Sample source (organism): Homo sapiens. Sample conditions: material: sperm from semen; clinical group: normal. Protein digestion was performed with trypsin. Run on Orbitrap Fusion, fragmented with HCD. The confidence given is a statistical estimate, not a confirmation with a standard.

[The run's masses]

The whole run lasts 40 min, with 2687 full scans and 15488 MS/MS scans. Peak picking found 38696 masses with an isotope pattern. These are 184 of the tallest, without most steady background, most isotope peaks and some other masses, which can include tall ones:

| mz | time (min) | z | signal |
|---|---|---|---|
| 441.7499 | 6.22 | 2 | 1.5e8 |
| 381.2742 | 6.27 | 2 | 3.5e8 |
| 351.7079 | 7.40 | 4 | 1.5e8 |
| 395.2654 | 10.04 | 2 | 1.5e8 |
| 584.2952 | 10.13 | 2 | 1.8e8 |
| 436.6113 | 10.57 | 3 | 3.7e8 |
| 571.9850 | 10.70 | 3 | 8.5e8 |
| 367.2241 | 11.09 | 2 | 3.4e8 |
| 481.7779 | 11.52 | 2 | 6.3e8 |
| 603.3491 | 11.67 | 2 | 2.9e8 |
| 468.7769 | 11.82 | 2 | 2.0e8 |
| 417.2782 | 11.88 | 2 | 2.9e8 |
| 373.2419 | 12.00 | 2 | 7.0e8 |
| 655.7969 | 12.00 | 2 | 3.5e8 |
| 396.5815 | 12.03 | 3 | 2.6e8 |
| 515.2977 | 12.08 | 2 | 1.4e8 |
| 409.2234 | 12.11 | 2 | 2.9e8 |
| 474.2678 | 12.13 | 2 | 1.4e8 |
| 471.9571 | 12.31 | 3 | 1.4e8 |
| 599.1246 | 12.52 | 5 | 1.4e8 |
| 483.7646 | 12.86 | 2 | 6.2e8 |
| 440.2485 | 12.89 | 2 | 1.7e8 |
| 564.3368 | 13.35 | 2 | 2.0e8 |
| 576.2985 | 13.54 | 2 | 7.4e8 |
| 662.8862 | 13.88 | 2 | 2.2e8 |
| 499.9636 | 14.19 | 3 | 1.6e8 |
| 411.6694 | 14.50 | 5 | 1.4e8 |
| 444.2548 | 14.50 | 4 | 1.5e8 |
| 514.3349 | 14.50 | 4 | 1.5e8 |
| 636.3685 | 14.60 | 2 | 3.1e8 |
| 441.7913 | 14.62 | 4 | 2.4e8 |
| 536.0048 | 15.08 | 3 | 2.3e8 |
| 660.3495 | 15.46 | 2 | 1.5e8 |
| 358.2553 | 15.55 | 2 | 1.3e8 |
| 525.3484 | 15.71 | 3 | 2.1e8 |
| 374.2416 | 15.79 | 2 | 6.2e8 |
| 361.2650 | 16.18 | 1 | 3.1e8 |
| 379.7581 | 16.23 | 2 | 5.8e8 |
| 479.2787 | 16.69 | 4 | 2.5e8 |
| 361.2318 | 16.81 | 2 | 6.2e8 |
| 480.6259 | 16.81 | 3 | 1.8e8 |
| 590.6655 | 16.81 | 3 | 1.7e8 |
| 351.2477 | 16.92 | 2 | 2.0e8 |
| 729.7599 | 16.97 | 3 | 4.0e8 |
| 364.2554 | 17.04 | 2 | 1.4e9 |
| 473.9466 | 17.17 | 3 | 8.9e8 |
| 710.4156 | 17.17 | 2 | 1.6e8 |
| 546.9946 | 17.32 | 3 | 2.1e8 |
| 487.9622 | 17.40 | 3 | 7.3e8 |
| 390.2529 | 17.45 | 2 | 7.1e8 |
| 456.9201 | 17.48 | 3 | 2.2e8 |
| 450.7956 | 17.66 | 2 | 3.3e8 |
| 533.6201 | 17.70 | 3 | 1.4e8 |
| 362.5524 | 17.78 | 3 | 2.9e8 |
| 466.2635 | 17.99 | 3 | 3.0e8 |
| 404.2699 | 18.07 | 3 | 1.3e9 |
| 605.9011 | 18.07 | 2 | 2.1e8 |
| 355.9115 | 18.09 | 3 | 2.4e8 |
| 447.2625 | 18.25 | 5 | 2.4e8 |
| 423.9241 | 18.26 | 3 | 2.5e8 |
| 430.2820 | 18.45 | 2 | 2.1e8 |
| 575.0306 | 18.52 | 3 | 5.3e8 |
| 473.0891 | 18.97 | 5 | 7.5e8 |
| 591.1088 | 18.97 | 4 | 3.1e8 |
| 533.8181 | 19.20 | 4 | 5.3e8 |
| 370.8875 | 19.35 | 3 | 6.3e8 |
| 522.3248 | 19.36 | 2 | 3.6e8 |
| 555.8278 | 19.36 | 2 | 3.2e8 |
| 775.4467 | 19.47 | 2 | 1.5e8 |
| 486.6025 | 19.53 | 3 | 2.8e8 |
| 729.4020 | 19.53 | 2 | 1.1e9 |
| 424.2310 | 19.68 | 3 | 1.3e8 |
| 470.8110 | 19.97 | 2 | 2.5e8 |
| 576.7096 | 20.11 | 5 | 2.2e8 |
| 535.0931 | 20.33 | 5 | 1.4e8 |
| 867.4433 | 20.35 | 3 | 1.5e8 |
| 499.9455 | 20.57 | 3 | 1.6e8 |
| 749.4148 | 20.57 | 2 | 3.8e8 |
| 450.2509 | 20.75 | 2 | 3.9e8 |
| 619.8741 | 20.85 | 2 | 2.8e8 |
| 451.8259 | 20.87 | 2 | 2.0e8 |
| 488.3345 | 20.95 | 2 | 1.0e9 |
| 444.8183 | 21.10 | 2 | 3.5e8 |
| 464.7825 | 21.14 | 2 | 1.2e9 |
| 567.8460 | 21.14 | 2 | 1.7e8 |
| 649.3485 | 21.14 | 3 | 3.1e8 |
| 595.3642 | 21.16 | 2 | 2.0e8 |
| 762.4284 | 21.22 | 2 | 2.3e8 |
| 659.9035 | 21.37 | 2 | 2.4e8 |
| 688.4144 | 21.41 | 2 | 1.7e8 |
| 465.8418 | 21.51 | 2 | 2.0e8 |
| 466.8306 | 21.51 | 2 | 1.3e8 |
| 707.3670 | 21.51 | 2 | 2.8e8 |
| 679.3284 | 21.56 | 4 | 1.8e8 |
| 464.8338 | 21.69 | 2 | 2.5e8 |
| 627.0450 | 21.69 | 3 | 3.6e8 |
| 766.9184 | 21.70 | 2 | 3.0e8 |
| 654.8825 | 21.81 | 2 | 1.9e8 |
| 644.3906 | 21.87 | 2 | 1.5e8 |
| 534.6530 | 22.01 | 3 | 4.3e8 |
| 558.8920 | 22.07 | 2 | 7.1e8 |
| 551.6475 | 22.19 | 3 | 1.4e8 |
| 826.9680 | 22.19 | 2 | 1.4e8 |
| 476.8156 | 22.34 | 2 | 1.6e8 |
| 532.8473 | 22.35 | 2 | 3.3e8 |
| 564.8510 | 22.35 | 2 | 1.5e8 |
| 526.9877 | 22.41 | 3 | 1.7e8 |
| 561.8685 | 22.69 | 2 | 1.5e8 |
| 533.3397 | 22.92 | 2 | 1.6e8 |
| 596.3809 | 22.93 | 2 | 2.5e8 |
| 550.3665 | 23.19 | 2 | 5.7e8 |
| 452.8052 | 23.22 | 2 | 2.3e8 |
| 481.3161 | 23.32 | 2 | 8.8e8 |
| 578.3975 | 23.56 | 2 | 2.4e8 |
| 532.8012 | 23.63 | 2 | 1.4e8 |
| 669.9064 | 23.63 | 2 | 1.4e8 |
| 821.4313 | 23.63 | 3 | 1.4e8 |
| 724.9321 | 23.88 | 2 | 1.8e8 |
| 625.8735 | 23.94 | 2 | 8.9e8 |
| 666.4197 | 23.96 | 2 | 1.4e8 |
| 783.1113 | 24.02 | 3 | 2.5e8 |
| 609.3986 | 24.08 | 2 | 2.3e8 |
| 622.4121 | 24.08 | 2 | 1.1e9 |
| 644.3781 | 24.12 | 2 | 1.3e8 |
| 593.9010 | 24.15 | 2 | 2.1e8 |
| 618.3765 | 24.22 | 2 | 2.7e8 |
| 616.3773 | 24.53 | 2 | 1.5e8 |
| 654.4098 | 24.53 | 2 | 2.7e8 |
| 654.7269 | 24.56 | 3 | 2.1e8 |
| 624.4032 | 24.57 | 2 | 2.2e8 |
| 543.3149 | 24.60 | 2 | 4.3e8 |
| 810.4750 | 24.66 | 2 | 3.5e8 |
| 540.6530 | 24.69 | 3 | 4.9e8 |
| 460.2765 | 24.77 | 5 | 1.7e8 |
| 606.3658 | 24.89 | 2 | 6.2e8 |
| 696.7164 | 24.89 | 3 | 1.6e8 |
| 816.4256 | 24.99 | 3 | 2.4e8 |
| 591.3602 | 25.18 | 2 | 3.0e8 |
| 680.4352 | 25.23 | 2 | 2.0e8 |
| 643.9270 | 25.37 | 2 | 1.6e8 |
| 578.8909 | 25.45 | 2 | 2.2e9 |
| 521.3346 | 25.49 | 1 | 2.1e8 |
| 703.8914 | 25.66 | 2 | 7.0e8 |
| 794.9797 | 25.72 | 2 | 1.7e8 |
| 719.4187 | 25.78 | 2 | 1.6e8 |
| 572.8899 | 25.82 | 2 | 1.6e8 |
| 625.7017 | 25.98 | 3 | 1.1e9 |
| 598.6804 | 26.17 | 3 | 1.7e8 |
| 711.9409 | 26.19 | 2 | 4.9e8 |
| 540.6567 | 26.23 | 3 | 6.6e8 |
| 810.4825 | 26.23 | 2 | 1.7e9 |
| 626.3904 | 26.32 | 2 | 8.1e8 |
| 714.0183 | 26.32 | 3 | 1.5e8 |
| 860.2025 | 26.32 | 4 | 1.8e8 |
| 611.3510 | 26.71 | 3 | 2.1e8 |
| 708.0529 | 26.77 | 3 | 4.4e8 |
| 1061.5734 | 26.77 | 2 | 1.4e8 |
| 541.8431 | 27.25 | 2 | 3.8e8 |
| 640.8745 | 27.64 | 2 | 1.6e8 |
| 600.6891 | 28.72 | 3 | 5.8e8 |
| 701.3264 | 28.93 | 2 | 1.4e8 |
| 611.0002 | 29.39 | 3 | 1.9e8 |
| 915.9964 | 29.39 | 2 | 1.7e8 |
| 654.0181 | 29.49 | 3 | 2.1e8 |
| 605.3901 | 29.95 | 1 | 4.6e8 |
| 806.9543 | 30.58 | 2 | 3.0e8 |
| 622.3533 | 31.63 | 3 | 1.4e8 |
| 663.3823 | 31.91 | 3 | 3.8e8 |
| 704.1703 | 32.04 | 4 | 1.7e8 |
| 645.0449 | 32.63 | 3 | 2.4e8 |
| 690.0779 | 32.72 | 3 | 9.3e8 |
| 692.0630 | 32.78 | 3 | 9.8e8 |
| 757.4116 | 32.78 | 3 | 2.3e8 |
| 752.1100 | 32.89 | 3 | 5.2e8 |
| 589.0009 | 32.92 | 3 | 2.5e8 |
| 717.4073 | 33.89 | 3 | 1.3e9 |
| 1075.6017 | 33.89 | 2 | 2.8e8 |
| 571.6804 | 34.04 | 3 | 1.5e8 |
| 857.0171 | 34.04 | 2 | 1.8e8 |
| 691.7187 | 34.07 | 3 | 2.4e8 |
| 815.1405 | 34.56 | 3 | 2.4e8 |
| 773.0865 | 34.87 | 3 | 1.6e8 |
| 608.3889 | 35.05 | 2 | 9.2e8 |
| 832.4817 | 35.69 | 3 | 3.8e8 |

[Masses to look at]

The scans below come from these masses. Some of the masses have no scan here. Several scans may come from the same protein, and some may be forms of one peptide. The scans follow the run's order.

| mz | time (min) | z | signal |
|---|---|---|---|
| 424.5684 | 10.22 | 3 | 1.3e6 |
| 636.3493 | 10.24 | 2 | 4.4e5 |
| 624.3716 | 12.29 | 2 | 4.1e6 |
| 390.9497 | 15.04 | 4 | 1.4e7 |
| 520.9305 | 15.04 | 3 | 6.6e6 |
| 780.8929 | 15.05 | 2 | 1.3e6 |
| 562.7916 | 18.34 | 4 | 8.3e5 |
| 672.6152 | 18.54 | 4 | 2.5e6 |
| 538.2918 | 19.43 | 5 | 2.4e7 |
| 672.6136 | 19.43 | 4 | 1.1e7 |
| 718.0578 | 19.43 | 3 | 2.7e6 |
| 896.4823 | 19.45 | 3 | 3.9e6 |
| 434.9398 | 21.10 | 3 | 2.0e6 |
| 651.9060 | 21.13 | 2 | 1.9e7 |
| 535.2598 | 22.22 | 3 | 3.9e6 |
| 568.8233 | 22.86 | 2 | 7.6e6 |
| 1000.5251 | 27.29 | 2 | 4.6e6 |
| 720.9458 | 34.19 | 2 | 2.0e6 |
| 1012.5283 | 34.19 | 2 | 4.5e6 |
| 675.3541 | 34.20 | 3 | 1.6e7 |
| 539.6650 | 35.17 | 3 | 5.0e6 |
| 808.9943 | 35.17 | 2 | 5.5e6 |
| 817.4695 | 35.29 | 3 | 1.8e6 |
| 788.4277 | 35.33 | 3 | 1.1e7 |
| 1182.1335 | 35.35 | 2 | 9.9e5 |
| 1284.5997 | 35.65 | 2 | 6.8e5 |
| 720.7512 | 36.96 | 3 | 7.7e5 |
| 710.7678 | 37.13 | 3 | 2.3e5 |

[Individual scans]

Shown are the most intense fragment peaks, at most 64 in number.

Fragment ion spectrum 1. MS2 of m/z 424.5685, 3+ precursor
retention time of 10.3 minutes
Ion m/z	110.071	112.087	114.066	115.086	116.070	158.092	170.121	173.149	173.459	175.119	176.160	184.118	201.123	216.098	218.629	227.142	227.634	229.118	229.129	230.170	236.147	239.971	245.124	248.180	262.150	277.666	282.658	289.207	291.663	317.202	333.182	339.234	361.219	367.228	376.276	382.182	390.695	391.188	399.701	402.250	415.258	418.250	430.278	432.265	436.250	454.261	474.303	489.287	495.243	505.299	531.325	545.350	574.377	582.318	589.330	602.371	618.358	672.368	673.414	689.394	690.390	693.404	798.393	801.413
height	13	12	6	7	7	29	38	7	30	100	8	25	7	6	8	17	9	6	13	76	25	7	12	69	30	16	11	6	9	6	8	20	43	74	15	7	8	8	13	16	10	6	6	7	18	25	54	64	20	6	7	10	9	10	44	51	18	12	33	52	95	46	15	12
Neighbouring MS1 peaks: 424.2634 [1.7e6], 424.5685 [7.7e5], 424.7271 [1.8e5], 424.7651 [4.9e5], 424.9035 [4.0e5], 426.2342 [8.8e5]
Fragment ions: [(175.119, "y1"), (262.150, "y2"), (361.219, "y3"), (474.303, "y4"), (589.330, "y5"), (367.228, "b1"), (184.118, "b1²⁺"), (454.261, "b2"), (227.634, "b2²⁺"), (582.318, "b3"), (291.663, "b3²⁺"), (798.393, "b5"), (399.701, "b5²⁺"), (158.092, "y1-NH3"), (245.124, "y2-NH3"), (672.368, "y6-H2O"), (801.413, "y7-NH3"), (436.250, "b2-H2O"), (218.629, "b2-H2O²⁺"), (282.658, "b3-H2O²⁺"), (333.182, "b4-H2O²⁺"), (390.695, "b5-H2O²⁺"), (391.188, "b5-NH3²⁺"), (339.234, "a1"), (201.123, "int DL-CO"), (216.098, "int SQ"), (229.118, "int DL"), (110.071, "imm(H)"), (112.087, "imm(R-NH3)"), (230.170, "whole tag")]
Shortlist:
- (tmt)-HSQTDLVSR (0.99)

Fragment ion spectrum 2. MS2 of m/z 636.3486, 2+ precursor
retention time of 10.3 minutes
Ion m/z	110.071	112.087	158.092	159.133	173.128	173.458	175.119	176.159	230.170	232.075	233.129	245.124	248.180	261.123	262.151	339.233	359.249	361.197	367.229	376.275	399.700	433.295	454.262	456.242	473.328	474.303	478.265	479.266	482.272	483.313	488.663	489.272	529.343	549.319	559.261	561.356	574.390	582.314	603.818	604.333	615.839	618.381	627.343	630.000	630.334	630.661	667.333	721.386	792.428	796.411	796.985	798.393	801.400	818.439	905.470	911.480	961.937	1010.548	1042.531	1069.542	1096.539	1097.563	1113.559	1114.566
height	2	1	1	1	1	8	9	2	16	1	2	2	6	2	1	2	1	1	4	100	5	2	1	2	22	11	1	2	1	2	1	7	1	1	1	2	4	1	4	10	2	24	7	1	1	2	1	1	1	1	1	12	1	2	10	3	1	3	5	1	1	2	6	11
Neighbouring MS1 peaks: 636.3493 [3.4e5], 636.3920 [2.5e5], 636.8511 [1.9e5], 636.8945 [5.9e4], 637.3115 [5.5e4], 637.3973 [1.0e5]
Same neutral mass as scan 1, at another charge and at about the same time. Recurring here: scan 1's b1, b2, b3, b5, b5²⁺, y1, y2 and y4.
Fragment ions: [(175.119, "y1"), (262.151, "y2"), (474.303, "y4"), (818.439, "y7"), (905.470, "y8"), (367.229, "b1"), (454.262, "b2"), (582.314, "b3"), (798.393, "b5"), (399.700, "b5²⁺"), (911.480, "b6"), (456.242, "b6²⁺"), (1010.548, "b7"), (158.092, "y1-NH3"), (245.124, "y2-NH3"), (339.233, "a1"), (627.343, "precursor-H2O²⁺"), (110.071, "imm(H)"), (112.087, "imm(R-NH3)"), (230.170, "whole tag")]
Shortlist:
- (tmt)-HSQTDLVSR (0.99)

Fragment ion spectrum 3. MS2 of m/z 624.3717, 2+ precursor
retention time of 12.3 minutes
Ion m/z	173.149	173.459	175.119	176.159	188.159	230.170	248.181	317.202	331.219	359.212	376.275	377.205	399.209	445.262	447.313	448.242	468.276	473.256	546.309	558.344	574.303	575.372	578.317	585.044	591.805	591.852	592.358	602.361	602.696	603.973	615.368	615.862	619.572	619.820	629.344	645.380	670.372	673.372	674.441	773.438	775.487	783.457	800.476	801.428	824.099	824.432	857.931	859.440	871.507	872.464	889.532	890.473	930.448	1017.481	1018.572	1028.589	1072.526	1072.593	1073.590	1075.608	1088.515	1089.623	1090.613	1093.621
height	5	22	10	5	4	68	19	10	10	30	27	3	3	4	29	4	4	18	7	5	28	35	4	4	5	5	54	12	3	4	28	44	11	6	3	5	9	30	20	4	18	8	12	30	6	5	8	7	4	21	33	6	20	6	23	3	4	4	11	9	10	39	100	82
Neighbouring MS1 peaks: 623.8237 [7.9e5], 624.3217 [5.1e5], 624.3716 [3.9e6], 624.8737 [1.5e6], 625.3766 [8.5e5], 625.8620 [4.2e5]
Fragment ions: [(376.275, "y1"), (447.313, "y2"), (575.372, "y3"), (674.441, "y4"), (775.487, "y5"), (889.532, "y6"), (359.212, "b1"), (473.256, "b2"), (574.303, "b3"), (673.372, "b4"), (801.428, "b5"), (872.464, "b6"), (558.344, "y3-NH3"), (331.219, "a1"), (546.309, "a3"), (645.380, "a4"), (773.438, "a5"), (615.368, "precursor-H2O²⁺"), (615.862, "precursor-NH3²⁺"), (230.170, "whole tag")]
Shortlist:
- (tmt)-ENTVQAK(tmt) (0.99)

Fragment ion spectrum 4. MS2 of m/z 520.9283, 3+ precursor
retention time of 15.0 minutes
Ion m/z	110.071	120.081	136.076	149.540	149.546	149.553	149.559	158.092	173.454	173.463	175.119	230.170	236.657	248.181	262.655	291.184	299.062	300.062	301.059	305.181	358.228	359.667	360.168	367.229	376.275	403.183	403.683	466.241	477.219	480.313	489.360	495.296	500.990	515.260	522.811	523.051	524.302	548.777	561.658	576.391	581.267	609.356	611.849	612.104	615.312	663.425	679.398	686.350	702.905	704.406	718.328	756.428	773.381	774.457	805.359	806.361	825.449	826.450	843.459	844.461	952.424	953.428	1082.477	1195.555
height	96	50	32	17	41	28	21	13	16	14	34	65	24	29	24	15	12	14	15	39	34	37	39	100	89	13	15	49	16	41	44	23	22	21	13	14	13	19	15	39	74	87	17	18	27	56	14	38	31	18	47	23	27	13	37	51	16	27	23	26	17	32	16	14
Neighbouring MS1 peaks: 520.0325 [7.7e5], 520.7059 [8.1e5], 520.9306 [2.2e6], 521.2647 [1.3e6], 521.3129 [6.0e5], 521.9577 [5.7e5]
Fragment ions: [(175.119, "y1"), (466.241, "y3"), (581.267, "y4"), (718.328, "y5"), (359.667, "y5²⁺"), (805.359, "y6"), (403.183, "y6²⁺"), (952.424, "y7"), (367.229, "b1"), (480.313, "b2"), (609.356, "b3"), (305.181, "b3²⁺"), (756.428, "b4"), (843.459, "b5"), (158.092, "y1-NH3"), (825.449, "b5-H2O"), (110.071, "imm(H)"), (120.081, "imm(F)"), (136.076, "imm(Y)"), (230.170, "whole tag")]
Shortlist:
- (tmt)-HLEFSHDQYR (0.99)

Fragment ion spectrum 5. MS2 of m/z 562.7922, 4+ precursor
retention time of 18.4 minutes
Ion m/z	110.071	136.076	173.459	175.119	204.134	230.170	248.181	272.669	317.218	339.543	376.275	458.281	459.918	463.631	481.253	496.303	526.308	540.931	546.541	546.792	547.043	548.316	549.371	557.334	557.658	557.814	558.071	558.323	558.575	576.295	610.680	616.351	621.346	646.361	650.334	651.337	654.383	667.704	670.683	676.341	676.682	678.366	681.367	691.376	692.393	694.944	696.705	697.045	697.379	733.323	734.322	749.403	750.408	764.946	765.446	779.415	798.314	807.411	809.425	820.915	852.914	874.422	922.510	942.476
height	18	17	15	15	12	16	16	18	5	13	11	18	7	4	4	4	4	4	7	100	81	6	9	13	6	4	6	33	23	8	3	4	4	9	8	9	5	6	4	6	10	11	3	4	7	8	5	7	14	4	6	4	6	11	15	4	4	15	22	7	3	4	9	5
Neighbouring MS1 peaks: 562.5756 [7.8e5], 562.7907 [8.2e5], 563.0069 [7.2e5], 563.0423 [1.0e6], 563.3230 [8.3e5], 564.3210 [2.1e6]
Fragment ions: [(175.119, "y1"), (272.669, "y4²⁺"), (339.543, "y6³⁺"), (481.253, "y9³⁺"), (458.281, "b2"), (621.346, "b3"), (678.366, "b4"), (807.411, "b5"), (852.914, "b10²⁺"), (557.814, "y7-NH3²⁺"), (779.415, "a5"), (546.792, "precursor-CH4SO⁴⁺"), (136.076, "imm(Y)"), (230.170, "whole tag"), (547.043, "precursor-CH4SO⁴⁺ isotope")]
Shortlist:
- (tmt)-IDYGEYM(ox)DK(tmt)N(deam)NVRR (0.95)

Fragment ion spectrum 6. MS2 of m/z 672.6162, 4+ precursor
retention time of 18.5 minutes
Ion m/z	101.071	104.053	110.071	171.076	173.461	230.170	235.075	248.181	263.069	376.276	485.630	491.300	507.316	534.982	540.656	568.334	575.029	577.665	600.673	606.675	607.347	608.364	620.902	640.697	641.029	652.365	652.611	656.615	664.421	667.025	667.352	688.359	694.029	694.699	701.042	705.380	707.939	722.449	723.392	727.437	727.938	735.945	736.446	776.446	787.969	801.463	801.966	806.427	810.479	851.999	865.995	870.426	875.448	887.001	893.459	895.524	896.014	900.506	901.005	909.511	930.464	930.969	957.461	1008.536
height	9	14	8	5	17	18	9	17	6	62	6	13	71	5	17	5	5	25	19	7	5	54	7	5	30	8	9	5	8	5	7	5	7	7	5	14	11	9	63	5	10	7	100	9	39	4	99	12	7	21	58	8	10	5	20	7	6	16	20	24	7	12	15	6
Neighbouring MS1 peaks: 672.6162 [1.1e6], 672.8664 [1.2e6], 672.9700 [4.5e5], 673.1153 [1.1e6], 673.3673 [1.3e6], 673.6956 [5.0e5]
Fragment ions: [(376.276, "y1"), (507.316, "y2"), (608.364, "y3"), (723.392, "y4"), (870.426, "y5"), (957.461, "y6"), (620.902, "b7²⁺"), (664.421, "b8²⁺"), (707.939, "b9²⁺"), (736.446, "b10²⁺"), (491.300, "b10³⁺"), (801.966, "b11²⁺"), (534.982, "b11³⁺"), (865.995, "b12²⁺"), (577.665, "b12³⁺"), (909.511, "b13²⁺"), (606.675, "b13³⁺"), (694.029, "b15³⁺"), (705.380, "y4-H2O"), (806.427, "y5-CH4SO"), (893.459, "y6-CH4SO"), (727.437, "b10-H2O²⁺"), (727.938, "b10-NH3²⁺"), (900.506, "b13-H2O²⁺"), (901.005, "b13-NH3²⁺"), (656.615, "precursor-CH4SO⁴⁺"), (235.075, "int SM(ox)"), (263.069, "int M(ox)D"), (101.071, "imm(Q)"), (104.053, "imm(M)"), (230.170, "whole tag")]
Shortlist:
- (tmt)-K(tmt)GRPMVISSGMQSM(ox)DTMK(tmt) (0.99)

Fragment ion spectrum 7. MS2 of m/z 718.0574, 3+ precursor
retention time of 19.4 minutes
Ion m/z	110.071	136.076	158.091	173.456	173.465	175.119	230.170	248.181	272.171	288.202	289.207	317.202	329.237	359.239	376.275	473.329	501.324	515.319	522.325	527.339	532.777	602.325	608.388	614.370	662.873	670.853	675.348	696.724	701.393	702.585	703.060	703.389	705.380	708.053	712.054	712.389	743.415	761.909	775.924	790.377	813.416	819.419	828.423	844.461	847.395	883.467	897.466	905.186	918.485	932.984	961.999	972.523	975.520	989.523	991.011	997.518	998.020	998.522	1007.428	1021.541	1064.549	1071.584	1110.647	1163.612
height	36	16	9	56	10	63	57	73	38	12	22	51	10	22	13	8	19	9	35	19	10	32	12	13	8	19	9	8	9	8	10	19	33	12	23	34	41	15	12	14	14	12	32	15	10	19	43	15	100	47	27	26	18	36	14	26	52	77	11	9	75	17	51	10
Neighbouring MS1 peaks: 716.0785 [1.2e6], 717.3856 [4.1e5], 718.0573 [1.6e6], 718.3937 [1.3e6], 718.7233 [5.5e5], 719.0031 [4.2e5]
Fragment ions: [(175.119, "y1"), (288.202, "y2"), (359.239, "y3"), (602.325, "y5"), (828.423, "y7"), (705.380, "y12²⁺"), (813.416, "y14²⁺"), (918.485, "y16²⁺"), (317.202, "b1"), (527.339, "b3"), (614.370, "b4"), (743.415, "b5"), (844.461, "b6"), (972.523, "b7"), (1071.584, "b8"), (662.873, "b10²⁺"), (775.924, "b12²⁺"), (897.466, "b14²⁺"), (932.984, "b15²⁺"), (989.523, "b16²⁺"), (158.091, "y1-NH3"), (1064.549, "y9-NH3"), (532.777, "y9-NH3²⁺"), (1163.612, "y10-NH3"), (289.207, "a1"), (712.054, "precursor-H2O³⁺"), (712.389, "precursor-NH3³⁺"), (230.170, "whole tag")]
Shortlist:
- (tmt)-SPISETQVPRPENEALR (0.99)

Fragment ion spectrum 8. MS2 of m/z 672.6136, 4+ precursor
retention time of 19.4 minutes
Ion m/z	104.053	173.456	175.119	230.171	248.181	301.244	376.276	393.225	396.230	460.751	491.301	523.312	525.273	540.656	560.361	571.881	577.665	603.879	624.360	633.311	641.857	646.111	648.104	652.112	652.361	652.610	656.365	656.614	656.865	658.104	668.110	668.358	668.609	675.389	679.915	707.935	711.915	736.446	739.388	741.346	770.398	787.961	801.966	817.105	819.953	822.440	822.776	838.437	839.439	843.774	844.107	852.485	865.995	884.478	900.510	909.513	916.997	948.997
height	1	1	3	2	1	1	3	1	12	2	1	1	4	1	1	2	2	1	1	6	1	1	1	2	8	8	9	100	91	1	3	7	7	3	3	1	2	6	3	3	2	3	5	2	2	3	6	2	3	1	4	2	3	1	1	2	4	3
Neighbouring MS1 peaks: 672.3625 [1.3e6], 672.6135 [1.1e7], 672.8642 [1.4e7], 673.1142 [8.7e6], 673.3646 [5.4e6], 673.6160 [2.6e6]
The same precursor as scan 6. A modification may sit on another residue here, which would move the fragments between the two sites. Shared peaks include scan 6's b9²⁺, b10²⁺, b10³⁺, b11²⁺, b12²⁺, b12³⁺, b13²⁺ and y1.
Fragment ions: [(376.276, "y1"), (523.312, "y2"), (624.360, "y3"), (739.388, "y4"), (707.935, "b9²⁺"), (736.446, "b10²⁺"), (491.301, "b10³⁺"), (801.966, "b11²⁺"), (865.995, "b12²⁺"), (577.665, "b12³⁺"), (909.513, "b13²⁺"), (560.361, "y3-CH4SO"), (675.389, "y4-CH4SO"), (900.510, "b13-H2O²⁺"), (656.614, "precursor-CH4SO⁴⁺"), (668.110, "precursor-H2O⁴⁺"), (668.358, "precursor-NH3⁴⁺"), (104.053, "imm(M)"), (230.171, "whole tag"), (656.865, "precursor-CH4SO⁴⁺ isotope"), (668.609, "precursor-NH3⁴⁺ isotope")]
Shortlist:
- (tmt)-K(tmt)GRPMVISSGMQSMDTM(ox)K(tmt) (0.90)

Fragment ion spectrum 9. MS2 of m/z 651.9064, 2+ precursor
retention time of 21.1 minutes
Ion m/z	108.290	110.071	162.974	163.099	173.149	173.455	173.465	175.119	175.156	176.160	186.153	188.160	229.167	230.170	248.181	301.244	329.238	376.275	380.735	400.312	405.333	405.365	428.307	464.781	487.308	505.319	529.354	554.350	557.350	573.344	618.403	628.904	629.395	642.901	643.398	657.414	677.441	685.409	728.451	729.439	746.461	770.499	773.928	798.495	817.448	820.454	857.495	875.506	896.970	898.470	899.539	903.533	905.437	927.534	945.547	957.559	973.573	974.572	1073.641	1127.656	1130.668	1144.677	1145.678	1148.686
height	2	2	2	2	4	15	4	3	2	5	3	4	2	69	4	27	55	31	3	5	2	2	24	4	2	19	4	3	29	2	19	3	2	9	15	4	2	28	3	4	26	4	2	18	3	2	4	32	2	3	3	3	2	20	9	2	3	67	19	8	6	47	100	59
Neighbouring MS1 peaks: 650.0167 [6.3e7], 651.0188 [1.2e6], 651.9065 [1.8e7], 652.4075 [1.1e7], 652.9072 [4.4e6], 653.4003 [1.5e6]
Fragment ions: [(376.275, "y1"), (505.319, "y2"), (618.403, "y3"), (746.461, "y4"), (875.506, "y5"), (974.572, "y6"), (329.238, "b1"), (428.307, "b2"), (557.350, "b3"), (685.409, "b4"), (798.495, "b5"), (927.534, "b6"), (487.308, "y2-H2O"), (728.451, "y4-H2O"), (729.439, "y4-NH3"), (857.495, "y5-H2O"), (301.244, "a1"), (400.312, "a2"), (529.354, "a3"), (657.414, "a4"), (770.499, "a5"), (899.539, "a6"), (642.901, "precursor-H2O²⁺"), (643.398, "precursor-NH3²⁺"), (230.170, "whole tag")]
Shortlist:
- (tmt)-VVEQLEK(tmt) (0.99)

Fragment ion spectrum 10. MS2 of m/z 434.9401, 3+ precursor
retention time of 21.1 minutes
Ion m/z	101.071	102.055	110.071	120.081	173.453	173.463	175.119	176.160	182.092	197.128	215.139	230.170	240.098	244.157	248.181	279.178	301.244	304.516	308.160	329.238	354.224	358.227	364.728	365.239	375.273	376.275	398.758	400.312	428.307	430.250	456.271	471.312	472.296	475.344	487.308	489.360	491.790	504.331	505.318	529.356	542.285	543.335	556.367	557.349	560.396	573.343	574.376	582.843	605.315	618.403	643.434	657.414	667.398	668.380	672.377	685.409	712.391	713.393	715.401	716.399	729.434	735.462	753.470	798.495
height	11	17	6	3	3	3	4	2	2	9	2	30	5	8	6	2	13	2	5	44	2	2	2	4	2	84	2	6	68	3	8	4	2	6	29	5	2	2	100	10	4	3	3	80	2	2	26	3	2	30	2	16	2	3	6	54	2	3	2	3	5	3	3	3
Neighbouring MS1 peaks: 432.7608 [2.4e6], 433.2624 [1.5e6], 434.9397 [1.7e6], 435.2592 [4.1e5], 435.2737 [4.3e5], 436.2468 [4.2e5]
The same neutral mass as scan 9, in a different charge state and at about the same time. Shared peaks include that scan's b1, b2, b3, b4, b5, y1, y2 and y3.
Fragment ions: [(376.275, "y1"), (505.318, "y2"), (618.403, "y3"), (329.238, "b1"), (428.307, "b2"), (557.349, "b3"), (685.409, "b4"), (798.495, "b5"), (487.308, "y2-H2O"), (244.157, "y2-H2O²⁺"), (729.434, "y4-NH3"), (364.728, "y4-H2O²⁺"), (667.398, "b4-H2O"), (668.380, "b4-NH3"), (301.244, "a1"), (400.312, "a2"), (529.356, "a3"), (657.414, "a4"), (101.071, "imm(Q)"), (102.055, "imm(E)"), (230.170, "whole tag")]
Shortlist:
- (tmt)-VVEQLEK(tmt) (0.99)

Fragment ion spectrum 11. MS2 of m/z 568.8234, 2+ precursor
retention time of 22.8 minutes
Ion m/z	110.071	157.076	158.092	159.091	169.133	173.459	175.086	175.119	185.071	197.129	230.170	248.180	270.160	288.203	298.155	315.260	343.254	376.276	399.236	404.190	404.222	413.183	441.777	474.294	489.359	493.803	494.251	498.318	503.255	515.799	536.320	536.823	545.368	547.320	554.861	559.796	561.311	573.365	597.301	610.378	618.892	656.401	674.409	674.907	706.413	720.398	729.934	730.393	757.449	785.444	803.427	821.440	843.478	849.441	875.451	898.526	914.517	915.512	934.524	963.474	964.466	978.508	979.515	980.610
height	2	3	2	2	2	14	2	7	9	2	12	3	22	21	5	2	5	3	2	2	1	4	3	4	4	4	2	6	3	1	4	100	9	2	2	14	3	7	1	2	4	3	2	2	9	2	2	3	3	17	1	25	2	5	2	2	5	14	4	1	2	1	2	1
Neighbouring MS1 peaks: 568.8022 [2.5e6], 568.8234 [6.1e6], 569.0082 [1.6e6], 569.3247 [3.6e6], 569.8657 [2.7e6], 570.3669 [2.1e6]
Fragment ions: [(175.119, "y1"), (288.203, "y2"), (343.254, "b1"), (474.294, "b2"), (573.365, "b3"), (720.398, "b4"), (849.441, "b5"), (158.092, "y1-NH3"), (399.236, "y3-H2O"), (730.393, "y6-CH4SO"), (656.401, "b4-CH4SO"), (785.444, "b5-CH4SO"), (898.526, "b6-CH4SO"), (315.260, "a1"), (545.368, "a3"), (821.440, "a5"), (536.823, "precursor-CH4SO²⁺"), (230.170, "whole tag")]
Shortlist:
- (tmt)-LMVM(ox)EIR (0.99)

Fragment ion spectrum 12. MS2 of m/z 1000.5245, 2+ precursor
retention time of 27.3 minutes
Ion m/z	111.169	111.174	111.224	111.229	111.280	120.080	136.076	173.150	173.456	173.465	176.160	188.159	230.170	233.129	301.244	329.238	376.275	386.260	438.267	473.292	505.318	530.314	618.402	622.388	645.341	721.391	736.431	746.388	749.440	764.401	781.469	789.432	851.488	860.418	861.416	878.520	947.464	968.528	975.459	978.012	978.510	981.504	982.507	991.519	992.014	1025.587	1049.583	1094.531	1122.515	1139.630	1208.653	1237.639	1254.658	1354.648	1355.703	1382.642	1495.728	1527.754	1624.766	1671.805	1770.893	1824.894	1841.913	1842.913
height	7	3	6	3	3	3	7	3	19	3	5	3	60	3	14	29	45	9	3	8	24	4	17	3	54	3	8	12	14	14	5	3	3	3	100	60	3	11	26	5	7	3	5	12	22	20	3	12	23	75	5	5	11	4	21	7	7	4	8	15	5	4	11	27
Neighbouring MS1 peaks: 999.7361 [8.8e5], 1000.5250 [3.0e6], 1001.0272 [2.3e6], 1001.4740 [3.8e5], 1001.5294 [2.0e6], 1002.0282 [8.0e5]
Fragment ions: [(376.275, "y1"), (505.318, "y2"), (618.402, "y3"), (781.469, "y4"), (878.520, "y5"), (1025.587, "y6"), (1139.630, "y7"), (1254.658, "y8"), (1355.703, "y9"), (1527.754, "y11"), (1671.805, "y13"), (329.238, "b1"), (386.260, "b2"), (473.292, "b3"), (530.314, "b4"), (645.341, "b5"), (746.388, "b6"), (861.416, "b7"), (975.459, "b8"), (1382.642, "b11"), (1495.728, "b12"), (1624.766, "b13"), (1237.639, "y8-NH3"), (301.244, "a1"), (947.464, "a8"), (1354.648, "a11"), (991.519, "precursor-H2O²⁺"), (992.014, "precursor-NH3²⁺"), (120.080, "imm(F)"), (136.076, "imm(Y)"), (230.170, "whole tag")]
Shortlist:
- (tmt)-VGSGDTN(deam)NFPYLEK(tmt) (0.98)

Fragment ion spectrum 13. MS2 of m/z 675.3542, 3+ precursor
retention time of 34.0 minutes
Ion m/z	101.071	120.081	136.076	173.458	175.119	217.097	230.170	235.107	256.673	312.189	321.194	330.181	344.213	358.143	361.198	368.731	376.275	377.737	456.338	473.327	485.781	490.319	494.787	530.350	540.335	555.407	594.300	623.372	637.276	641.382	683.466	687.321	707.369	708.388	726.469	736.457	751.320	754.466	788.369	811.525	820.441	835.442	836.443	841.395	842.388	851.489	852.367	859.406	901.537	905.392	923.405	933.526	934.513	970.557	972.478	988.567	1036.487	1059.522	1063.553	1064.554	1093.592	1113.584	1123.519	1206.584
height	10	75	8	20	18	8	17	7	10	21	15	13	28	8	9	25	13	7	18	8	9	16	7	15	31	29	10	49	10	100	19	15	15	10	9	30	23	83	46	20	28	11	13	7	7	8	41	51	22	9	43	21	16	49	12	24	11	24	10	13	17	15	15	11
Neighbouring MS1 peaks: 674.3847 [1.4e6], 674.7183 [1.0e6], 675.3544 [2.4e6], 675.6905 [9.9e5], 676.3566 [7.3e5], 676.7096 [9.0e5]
Fragment ions: [(175.119, "y1"), (361.198, "y2"), (637.276, "y4"), (751.320, "y5"), (852.367, "y6"), (923.405, "y7"), (1036.487, "y8"), (1123.519, "y9"), (344.213, "b1"), (540.335, "b3"), (641.382, "b4"), (754.466, "b5"), (901.537, "b6"), (988.567, "b7"), (687.321, "y5-CH4SO"), (788.369, "y6-CH4SO"), (859.406, "y7-CH4SO"), (905.392, "y7-H2O"), (1059.522, "y9-CH4SO"), (1206.584, "y10-CH4SO"), (623.372, "b4-H2O"), (736.457, "b5-H2O"), (970.557, "b7-H2O"), (726.469, "a5"), (217.097, "int FS-H2O"), (235.107, "int FS"), (120.081, "imm(F)"), (230.170, "whole tag")]
Shortlist:
- (tmt)-NPVTIFSLATNEM(ox)WR (0.99)

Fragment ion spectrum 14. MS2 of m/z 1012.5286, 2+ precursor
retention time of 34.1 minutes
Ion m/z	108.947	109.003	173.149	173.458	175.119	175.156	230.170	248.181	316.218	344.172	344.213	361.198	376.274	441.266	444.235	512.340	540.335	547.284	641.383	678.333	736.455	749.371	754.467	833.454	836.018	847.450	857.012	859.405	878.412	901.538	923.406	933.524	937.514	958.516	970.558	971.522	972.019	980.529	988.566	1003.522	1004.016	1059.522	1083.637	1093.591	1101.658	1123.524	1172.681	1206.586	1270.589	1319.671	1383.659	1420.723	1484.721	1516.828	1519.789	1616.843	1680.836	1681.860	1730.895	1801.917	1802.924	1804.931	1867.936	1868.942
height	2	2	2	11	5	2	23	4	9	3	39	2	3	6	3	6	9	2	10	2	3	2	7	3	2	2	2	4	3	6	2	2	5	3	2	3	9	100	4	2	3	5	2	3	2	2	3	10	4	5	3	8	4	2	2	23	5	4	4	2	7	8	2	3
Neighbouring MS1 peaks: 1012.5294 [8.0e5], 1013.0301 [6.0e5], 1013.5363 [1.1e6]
Same neutral mass as scan 13, in a different charge state and at about the same time. Shared peaks include scan 13's b4, b5, b6, b7, y1, y2, y7 and y9.
Fragment ions: [(175.119, "y1"), (361.198, "y2"), (923.406, "y7"), (1123.524, "y9"), (1270.589, "y10"), (1484.721, "y12"), (1680.836, "y14"), (344.213, "b1"), (441.266, "b2"), (540.335, "b3"), (641.383, "b4"), (754.467, "b5"), (901.538, "b6"), (988.566, "b7"), (1101.658, "b8"), (1172.681, "b9"), (1516.828, "b12"), (344.172, "y2-NH3"), (444.235, "y3-CH4SO"), (859.405, "y7-CH4SO"), (1059.522, "y9-CH4SO"), (1206.586, "y10-CH4SO"), (1319.671, "y11-CH4SO"), (1420.723, "y12-CH4SO"), (1519.789, "y13-CH4SO"), (1616.843, "y14-CH4SO"), (736.455, "b5-H2O"), (970.558, "b7-H2O"), (1083.637, "b8-H2O"), (316.218, "a1"), (512.340, "a3"), (980.529, "precursor-CH4SO²⁺"), (1003.522, "precursor-H2O²⁺"), (1004.016, "precursor-NH3²⁺"), (230.170, "whole tag")]
Shortlist:
- (tmt)-NPVTIFSLATNEM(ox)WR (0.99)

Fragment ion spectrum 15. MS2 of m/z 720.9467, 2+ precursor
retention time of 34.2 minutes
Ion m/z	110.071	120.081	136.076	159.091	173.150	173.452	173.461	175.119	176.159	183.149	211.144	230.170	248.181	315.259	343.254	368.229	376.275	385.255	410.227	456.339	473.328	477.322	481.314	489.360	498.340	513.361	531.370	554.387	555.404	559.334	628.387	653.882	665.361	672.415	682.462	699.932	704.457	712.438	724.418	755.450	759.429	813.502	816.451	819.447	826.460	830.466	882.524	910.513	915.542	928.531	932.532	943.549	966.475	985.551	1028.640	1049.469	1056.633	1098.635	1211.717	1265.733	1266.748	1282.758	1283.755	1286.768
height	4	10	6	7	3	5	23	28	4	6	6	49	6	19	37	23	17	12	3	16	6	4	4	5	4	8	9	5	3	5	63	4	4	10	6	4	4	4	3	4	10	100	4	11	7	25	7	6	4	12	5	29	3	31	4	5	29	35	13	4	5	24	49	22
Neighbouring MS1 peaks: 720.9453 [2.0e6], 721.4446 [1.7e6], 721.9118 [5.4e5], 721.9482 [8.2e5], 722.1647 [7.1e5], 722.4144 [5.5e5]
Fragment ions: [(175.119, "y1"), (385.255, "y3"), (498.340, "y4"), (682.462, "y6"), (813.502, "y7"), (928.531, "y8"), (985.551, "y9"), (1098.635, "y10"), (343.254, "b1"), (456.339, "b2"), (513.361, "b3"), (628.387, "b4"), (759.429, "b5"), (830.466, "b6"), (943.549, "b7"), (1056.633, "b8"), (368.229, "y3-NH3"), (481.314, "y4-NH3"), (315.259, "a1"), (1028.640, "a8"), (712.438, "precursor-NH3²⁺"), (183.149, "int LP-CO"), (211.144, "int LP"), (230.170, "whole tag")]
Shortlist:
- (tmt)-LIGN(deam)MALLPIR (0.99)

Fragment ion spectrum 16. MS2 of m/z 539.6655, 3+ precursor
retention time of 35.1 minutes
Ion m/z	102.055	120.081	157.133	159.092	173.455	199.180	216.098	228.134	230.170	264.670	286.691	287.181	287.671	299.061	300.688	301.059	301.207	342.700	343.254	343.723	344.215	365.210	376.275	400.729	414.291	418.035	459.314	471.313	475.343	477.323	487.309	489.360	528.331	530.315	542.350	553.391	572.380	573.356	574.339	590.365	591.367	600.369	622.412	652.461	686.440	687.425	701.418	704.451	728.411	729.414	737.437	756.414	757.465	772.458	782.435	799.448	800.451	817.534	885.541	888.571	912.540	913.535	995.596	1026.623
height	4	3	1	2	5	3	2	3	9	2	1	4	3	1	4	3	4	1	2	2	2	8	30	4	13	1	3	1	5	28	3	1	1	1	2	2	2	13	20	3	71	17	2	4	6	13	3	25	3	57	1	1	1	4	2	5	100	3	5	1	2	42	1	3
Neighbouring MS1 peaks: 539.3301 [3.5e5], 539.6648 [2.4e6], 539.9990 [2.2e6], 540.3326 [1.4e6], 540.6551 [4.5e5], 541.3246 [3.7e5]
Fragment ions: [(376.275, "y1"), (477.323, "y2"), (591.367, "y3"), (704.451, "y4"), (817.534, "y5"), (888.571, "y6"), (301.207, "b1"), (414.291, "b2"), (600.369, "b3"), (729.414, "b4"), (800.451, "b5"), (913.535, "b6"), (1026.623, "b7"), (459.314, "y2-H2O"), (573.356, "y3-H2O"), (574.339, "y3-NH3"), (287.181, "y3-H2O²⁺"), (287.671, "y3-NH3²⁺"), (686.440, "y4-H2O"), (687.425, "y4-NH3"), (343.723, "y4-H2O²⁺"), (344.215, "y4-NH3²⁺"), (782.435, "b5-H2O"), (572.380, "a3"), (701.418, "a4"), (772.458, "a5"), (885.541, "a6"), (216.098, "int NT"), (228.134, "int LN"), (102.055, "imm(E)"), (159.092, "imm(W)"), (230.170, "whole tag")]
Shortlist:
- (tmt)-ALWEALLNTK(tmt) (0.99)

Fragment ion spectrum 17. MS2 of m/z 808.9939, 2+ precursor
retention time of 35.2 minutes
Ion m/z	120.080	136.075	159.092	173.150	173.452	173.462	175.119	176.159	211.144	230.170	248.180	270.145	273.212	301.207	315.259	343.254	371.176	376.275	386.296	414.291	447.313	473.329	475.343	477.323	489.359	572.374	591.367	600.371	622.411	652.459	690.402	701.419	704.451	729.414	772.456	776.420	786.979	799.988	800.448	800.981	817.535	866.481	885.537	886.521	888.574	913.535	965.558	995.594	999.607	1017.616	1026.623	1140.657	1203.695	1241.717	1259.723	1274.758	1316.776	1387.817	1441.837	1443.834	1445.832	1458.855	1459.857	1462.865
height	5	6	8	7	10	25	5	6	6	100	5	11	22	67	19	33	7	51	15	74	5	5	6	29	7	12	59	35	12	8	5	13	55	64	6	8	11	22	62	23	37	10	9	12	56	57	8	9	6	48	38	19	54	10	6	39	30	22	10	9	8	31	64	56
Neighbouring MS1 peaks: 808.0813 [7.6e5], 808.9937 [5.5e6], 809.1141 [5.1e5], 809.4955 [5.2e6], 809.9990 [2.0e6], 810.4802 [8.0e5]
The same neutral mass as scan 16, in a different charge state and at about the same time. Recurring here: that scan's b6, b7, y1, y2, y3, y4, y5 and y6.
Fragment ions: [(376.275, "y1"), (477.323, "y2"), (591.367, "y3"), (704.451, "y4"), (817.535, "y5"), (888.574, "y6"), (1017.616, "y7"), (1203.695, "y8"), (1316.776, "y9"), (301.207, "b1"), (414.291, "b2"), (600.371, "b3"), (729.414, "b4"), (800.448, "b5"), (913.535, "b6"), (1026.623, "b7"), (1140.657, "b8"), (1241.717, "b9"), (999.607, "y7-H2O"), (273.212, "a1"), (386.296, "a2"), (572.374, "a3"), (701.419, "a4"), (772.456, "a5"), (885.537, "a6"), (799.988, "precursor-H2O²⁺"), (159.092, "imm(W)"), (230.170, "whole tag")]
Shortlist:
- (tmt)-ALWEALLNTK(tmt) (0.99)

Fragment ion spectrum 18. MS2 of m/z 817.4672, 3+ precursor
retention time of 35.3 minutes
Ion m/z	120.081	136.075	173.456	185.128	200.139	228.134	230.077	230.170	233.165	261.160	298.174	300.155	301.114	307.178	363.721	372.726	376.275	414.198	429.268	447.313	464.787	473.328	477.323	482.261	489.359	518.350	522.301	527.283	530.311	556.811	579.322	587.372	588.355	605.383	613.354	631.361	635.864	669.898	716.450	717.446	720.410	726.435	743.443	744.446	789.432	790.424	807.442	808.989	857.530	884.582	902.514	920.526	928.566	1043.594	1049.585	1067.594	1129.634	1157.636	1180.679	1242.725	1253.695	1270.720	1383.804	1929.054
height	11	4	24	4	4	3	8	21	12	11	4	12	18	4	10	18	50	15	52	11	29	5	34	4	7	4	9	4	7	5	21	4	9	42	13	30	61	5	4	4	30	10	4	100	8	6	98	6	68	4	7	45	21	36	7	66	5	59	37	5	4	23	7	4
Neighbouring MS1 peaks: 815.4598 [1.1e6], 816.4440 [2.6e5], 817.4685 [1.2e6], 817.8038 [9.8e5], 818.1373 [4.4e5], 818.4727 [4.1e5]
Fragment ions: [(376.275, "y1"), (477.323, "y2"), (605.383, "y3"), (720.410, "y4"), (807.442, "y5"), (920.526, "y6"), (1067.594, "y7"), (1180.679, "y8"), (429.268, "b2"), (530.311, "b3"), (631.361, "b4"), (744.446, "b5"), (857.530, "b6"), (928.566, "b7"), (1043.594, "b8"), (1157.636, "b9"), (1270.720, "b10"), (1383.804, "b11"), (587.372, "y3-H2O"), (588.355, "y3-NH3"), (789.432, "y5-H2O"), (902.514, "y6-H2O"), (1049.585, "y7-H2O"), (613.354, "b4-H2O"), (726.435, "b5-H2O"), (1253.695, "b10-NH3"), (716.450, "a5"), (1242.725, "a10"), (185.128, "int IA"), (200.139, "int NI-CO"), (228.134, "int NI"), (230.077, "int DN"), (233.165, "int IF-CO"), (261.160, "int IF"), (300.155, "int IAD"), (301.114, "int ADN"), (414.198, "int IADN"), (120.081, "imm(F)"), (230.170, "whole tag")]
Shortlist:
- (tmt)-QATTIIADNIIFLSDQTK(tmt) (0.99)

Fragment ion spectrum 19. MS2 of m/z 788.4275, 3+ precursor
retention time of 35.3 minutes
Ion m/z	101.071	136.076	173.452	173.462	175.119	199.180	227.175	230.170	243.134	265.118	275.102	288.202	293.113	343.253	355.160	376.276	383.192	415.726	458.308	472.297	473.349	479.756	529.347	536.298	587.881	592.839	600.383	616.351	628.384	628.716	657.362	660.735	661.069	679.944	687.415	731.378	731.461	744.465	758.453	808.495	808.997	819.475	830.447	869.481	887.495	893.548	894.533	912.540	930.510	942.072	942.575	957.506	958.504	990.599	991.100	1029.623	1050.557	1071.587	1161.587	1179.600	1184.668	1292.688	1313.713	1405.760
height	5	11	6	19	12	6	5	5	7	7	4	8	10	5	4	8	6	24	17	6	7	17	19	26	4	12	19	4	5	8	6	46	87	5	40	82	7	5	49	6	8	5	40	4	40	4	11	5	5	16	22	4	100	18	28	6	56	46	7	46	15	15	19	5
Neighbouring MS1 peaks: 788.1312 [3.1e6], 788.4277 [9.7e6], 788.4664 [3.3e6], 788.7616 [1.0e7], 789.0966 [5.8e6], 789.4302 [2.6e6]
Fragment ions: [(175.119, "y1"), (288.202, "y2"), (458.308, "y4"), (529.347, "y5"), (600.383, "y6"), (687.415, "y7"), (758.453, "y8"), (887.495, "y9"), (1050.557, "y10"), (1179.600, "y11"), (1292.688, "y12"), (1405.760, "y13"), (343.253, "b1"), (472.297, "b2"), (616.351, "b4"), (731.378, "b5"), (830.447, "b6"), (958.504, "b7"), (1071.587, "b8"), (1184.668, "b9"), (1313.713, "b10"), (869.481, "y9-H2O"), (1161.587, "y11-H2O"), (930.510, "a7"), (199.180, "int LL-CO"), (227.175, "int LL"), (243.134, "int LE"), (265.118, "int EY-CO"), (275.102, "int EY-H2O"), (293.113, "int EY"), (101.071, "imm(Q)"), (136.076, "imm(Y)"), (230.170, "whole tag")]
Shortlist:
- (tmt)-LEGSDVQLLEYEASAAGLIR (0.99)

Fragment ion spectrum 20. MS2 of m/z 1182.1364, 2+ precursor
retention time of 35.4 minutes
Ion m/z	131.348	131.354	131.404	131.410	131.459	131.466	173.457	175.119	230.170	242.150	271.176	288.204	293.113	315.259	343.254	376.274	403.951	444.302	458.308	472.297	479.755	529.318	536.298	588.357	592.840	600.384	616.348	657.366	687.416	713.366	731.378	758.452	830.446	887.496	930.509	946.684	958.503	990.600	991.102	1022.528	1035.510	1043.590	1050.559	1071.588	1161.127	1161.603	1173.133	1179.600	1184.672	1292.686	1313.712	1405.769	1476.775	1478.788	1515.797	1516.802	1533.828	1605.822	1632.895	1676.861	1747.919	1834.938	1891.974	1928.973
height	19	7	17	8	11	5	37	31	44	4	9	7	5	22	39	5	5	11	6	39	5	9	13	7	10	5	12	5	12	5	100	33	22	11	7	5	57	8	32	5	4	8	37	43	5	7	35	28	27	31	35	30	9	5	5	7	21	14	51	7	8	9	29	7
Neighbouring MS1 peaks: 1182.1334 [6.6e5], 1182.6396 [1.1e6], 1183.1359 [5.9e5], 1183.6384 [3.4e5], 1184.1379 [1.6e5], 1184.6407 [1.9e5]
The same neutral mass as scan 19, at another charge and at about the same time. The peaks in common include scan 19's y6, y7, y8, y9, y10, y11, y12 and y13.
Fragment ions: [(175.119, "y1"), (288.204, "y2"), (458.308, "y4"), (600.384, "y6"), (687.416, "y7"), (758.452, "y8"), (887.496, "y9"), (1050.559, "y10"), (1179.600, "y11"), (1292.686, "y12"), (1405.769, "y13"), (1533.828, "y14"), (1632.895, "y15"), (1747.919, "y16"), (1891.974, "y18"), (343.254, "b1"), (472.297, "b2"), (529.318, "b3"), (616.348, "b4"), (731.378, "b5"), (830.446, "b6"), (958.503, "b7"), (1071.588, "b8"), (1184.672, "b9"), (1313.712, "b10"), (1476.775, "b11"), (1605.822, "b12"), (1676.861, "b13"), (1834.938, "b15"), (271.176, "y2-NH3"), (1516.802, "y14-NH3"), (713.366, "b5-H2O"), (315.259, "a1"), (444.302, "a2"), (588.357, "a4"), (930.509, "a7"), (1043.590, "a8"), (1173.133, "precursor-H2O²⁺"), (242.150, "int QL"), (293.113, "int EY"), (230.170, "whole tag")]
Shortlist:
- (tmt)-LEGSDVQLLEYEASAAGLIR (0.99)

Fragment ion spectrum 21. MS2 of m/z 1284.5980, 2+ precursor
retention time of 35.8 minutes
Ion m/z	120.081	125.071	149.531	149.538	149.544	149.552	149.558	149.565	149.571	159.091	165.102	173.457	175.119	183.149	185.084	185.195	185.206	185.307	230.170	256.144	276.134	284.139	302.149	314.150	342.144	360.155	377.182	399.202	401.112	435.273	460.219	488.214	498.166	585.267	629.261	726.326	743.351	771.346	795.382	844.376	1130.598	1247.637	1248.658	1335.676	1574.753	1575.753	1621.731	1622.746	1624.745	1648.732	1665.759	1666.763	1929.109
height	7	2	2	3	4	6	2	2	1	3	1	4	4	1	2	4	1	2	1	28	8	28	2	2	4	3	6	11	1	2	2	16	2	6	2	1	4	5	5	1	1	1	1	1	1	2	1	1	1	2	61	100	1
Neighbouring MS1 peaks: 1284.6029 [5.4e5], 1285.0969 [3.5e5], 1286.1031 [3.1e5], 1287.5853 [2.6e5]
Fragment ions: -
Shortlist: unassigned

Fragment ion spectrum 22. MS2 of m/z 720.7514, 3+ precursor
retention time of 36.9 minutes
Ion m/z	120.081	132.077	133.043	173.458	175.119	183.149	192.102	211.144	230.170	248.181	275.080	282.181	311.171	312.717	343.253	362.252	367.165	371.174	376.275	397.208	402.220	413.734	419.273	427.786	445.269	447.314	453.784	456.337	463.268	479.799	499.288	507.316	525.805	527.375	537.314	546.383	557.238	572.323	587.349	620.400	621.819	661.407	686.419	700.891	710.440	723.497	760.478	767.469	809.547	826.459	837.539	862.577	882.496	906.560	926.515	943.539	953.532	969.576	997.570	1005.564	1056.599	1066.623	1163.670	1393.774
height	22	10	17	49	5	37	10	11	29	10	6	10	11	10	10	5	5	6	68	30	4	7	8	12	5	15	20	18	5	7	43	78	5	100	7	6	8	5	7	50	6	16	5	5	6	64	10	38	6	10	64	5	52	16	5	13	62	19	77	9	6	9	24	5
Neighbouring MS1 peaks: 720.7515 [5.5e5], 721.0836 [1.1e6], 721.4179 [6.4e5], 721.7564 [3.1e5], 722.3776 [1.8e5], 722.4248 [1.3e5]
Fragment ions: [(376.275, "y1"), (507.316, "y2"), (620.400, "y3"), (767.469, "y4"), (882.496, "y5"), (953.532, "y6"), (1066.623, "y7"), (1163.670, "y8"), (343.253, "b1"), (456.337, "b2"), (527.375, "b3"), (723.497, "b5"), (837.539, "b6"), (997.570, "b7"), (1393.774, "b11"), (809.547, "a6"), (969.576, "a7"), (183.149, "int PI-CO"), (211.144, "int PI"), (275.080, "int NC(cam)"), (282.181, "int LAP"), (311.171, "int PVN"), (371.174, "int C(cam)PI"), (397.208, "int PIAD"), (120.081, "imm(F)"), (133.043, "imm(C(cam))"), (230.170, "whole tag")]
Shortlist:
- (tmt)-LLAPVNC(cam)PIADFLMK(tmt) (0.99)

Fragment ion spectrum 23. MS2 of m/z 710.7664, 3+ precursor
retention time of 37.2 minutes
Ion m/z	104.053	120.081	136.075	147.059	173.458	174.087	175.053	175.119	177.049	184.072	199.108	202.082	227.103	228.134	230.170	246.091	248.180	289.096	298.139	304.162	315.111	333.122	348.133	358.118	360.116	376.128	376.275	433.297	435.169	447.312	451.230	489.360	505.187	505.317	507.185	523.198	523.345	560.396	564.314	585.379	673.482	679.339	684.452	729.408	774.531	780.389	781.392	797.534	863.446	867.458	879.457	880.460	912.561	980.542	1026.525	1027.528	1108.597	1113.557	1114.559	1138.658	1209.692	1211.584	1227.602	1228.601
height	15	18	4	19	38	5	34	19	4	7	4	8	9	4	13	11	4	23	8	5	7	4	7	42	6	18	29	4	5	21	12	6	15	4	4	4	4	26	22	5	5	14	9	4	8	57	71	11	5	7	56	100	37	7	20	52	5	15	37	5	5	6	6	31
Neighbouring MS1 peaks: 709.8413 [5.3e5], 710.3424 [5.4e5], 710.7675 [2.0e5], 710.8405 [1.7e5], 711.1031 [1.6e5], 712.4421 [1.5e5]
Fragment ions: [(376.275, "y1"), (447.312, "y2"), (560.396, "y3"), (673.482, "y4"), (774.531, "y5"), (585.379, "b3"), (684.452, "b4"), (797.534, "b5"), (912.561, "b6"), (1138.658, "b8"), (1209.692, "b9"), (120.081, "imm(F)"), (230.170, "whole tag")]
Shortlist:
- (tmt)-ELLVLDPEAFTILAK(tmt) (0.99)

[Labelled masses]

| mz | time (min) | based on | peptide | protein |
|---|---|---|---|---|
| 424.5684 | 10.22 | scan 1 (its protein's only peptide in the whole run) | (tmt)-HSQTDLVSR | TP53I11 (rests on one peptide) |
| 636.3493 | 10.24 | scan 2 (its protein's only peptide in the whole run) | (tmt)-HSQTDLVSR | TP53I11 (rests on one peptide) |
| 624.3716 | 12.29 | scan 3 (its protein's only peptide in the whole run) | (tmt)-ENTVQAK(tmt) | PROCA1 (rests on one peptide) |
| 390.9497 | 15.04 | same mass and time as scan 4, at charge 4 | (tmt)-HLEFSHDQYR | NANS |
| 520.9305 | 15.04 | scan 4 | (tmt)-HLEFSHDQYR | NANS |
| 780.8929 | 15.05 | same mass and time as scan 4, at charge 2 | (tmt)-HLEFSHDQYR | NANS |
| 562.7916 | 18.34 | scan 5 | (tmt)-IDYGEYM(ox)DK(tmt)N(deam)NVRR | SSBP1 |
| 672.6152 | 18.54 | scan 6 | (tmt)-K(tmt)GRPMVISSGMQSM(ox)DTMK(tmt) | NANS |
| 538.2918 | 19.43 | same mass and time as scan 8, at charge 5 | (tmt)-K(tmt)GRPMVISSGMQSMDTM(ox)K(tmt) | NANS |
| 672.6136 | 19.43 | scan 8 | (tmt)-K(tmt)GRPMVISSGMQSMDTM(ox)K(tmt) | NANS |
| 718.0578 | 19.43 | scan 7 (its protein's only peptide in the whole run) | (tmt)-SPISETQVPRPENEALR | MYCBPAP (rests on one peptide) |
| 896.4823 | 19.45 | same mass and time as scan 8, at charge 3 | (tmt)-K(tmt)GRPMVISSGMQSMDTM(ox)K(tmt) | NANS |
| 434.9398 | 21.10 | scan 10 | (tmt)-VVEQLEK(tmt) | DPP3 |
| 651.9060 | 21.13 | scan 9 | (tmt)-VVEQLEK(tmt) | DPP3 |
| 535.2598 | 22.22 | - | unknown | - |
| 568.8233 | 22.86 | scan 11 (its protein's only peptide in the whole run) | (tmt)-LMVM(ox)EIR | PSME1 (rests on one peptide) |
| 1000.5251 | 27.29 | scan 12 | (tmt)-VGSGDTN(deam)NFPYLEK(tmt) | NANS |
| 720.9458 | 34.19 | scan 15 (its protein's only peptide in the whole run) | (tmt)-LIGN(deam)MALLPIR | ARPC3 (rests on one peptide) |
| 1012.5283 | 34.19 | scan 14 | (tmt)-NPVTIFSLATNEM(ox)WR | SSBP1 |
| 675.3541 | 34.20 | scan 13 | (tmt)-NPVTIFSLATNEM(ox)WR | SSBP1 |
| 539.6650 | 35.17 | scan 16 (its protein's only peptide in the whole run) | (tmt)-ALWEALLNTK(tmt) | SCFD2 (rests on one peptide) |
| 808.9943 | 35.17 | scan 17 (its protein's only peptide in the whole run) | (tmt)-ALWEALLNTK(tmt) | SCFD2 (rests on one peptide) |
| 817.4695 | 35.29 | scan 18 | (tmt)-QATTIIADNIIFLSDQTK(tmt) | SSBP1 |
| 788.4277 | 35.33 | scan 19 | (tmt)-LEGSDVQLLEYEASAAGLIR | DPP3 |
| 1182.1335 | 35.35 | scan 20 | (tmt)-LEGSDVQLLEYEASAAGLIR | DPP3 |
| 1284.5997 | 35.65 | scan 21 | unknown | - |
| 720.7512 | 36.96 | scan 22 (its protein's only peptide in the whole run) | (tmt)-LLAPVNC(cam)PIADFLMK(tmt) | YTHDC2 (rests on one peptide) |
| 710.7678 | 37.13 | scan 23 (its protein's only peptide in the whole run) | (tmt)-ELLVLDPEAFTILAK(tmt) | BBS1 (rests on one peptide) |

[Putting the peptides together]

- Scans 4, 6, 8 and 12: 3 peptides of N-acetylneuraminate-9-phosphate synthase (NANS, Q9NR45). These scans cover residues 87-96, 132-145 and 149-166 of its 359 residues.
- Scans 5, 13, 14 and 18: 3 peptides of Single-stranded DNA-binding protein, mitochondrial (SSBP1, Q04837). These scans cover residues 52-66 and 114-145 of its 148 residues.
- Scans 9, 10, 19 and 20: 2 peptides of Dipeptidyl peptidase 3 (DPP3, Q9NY33). These scans cover residues 258-264 and 679-698 of its 737 residues.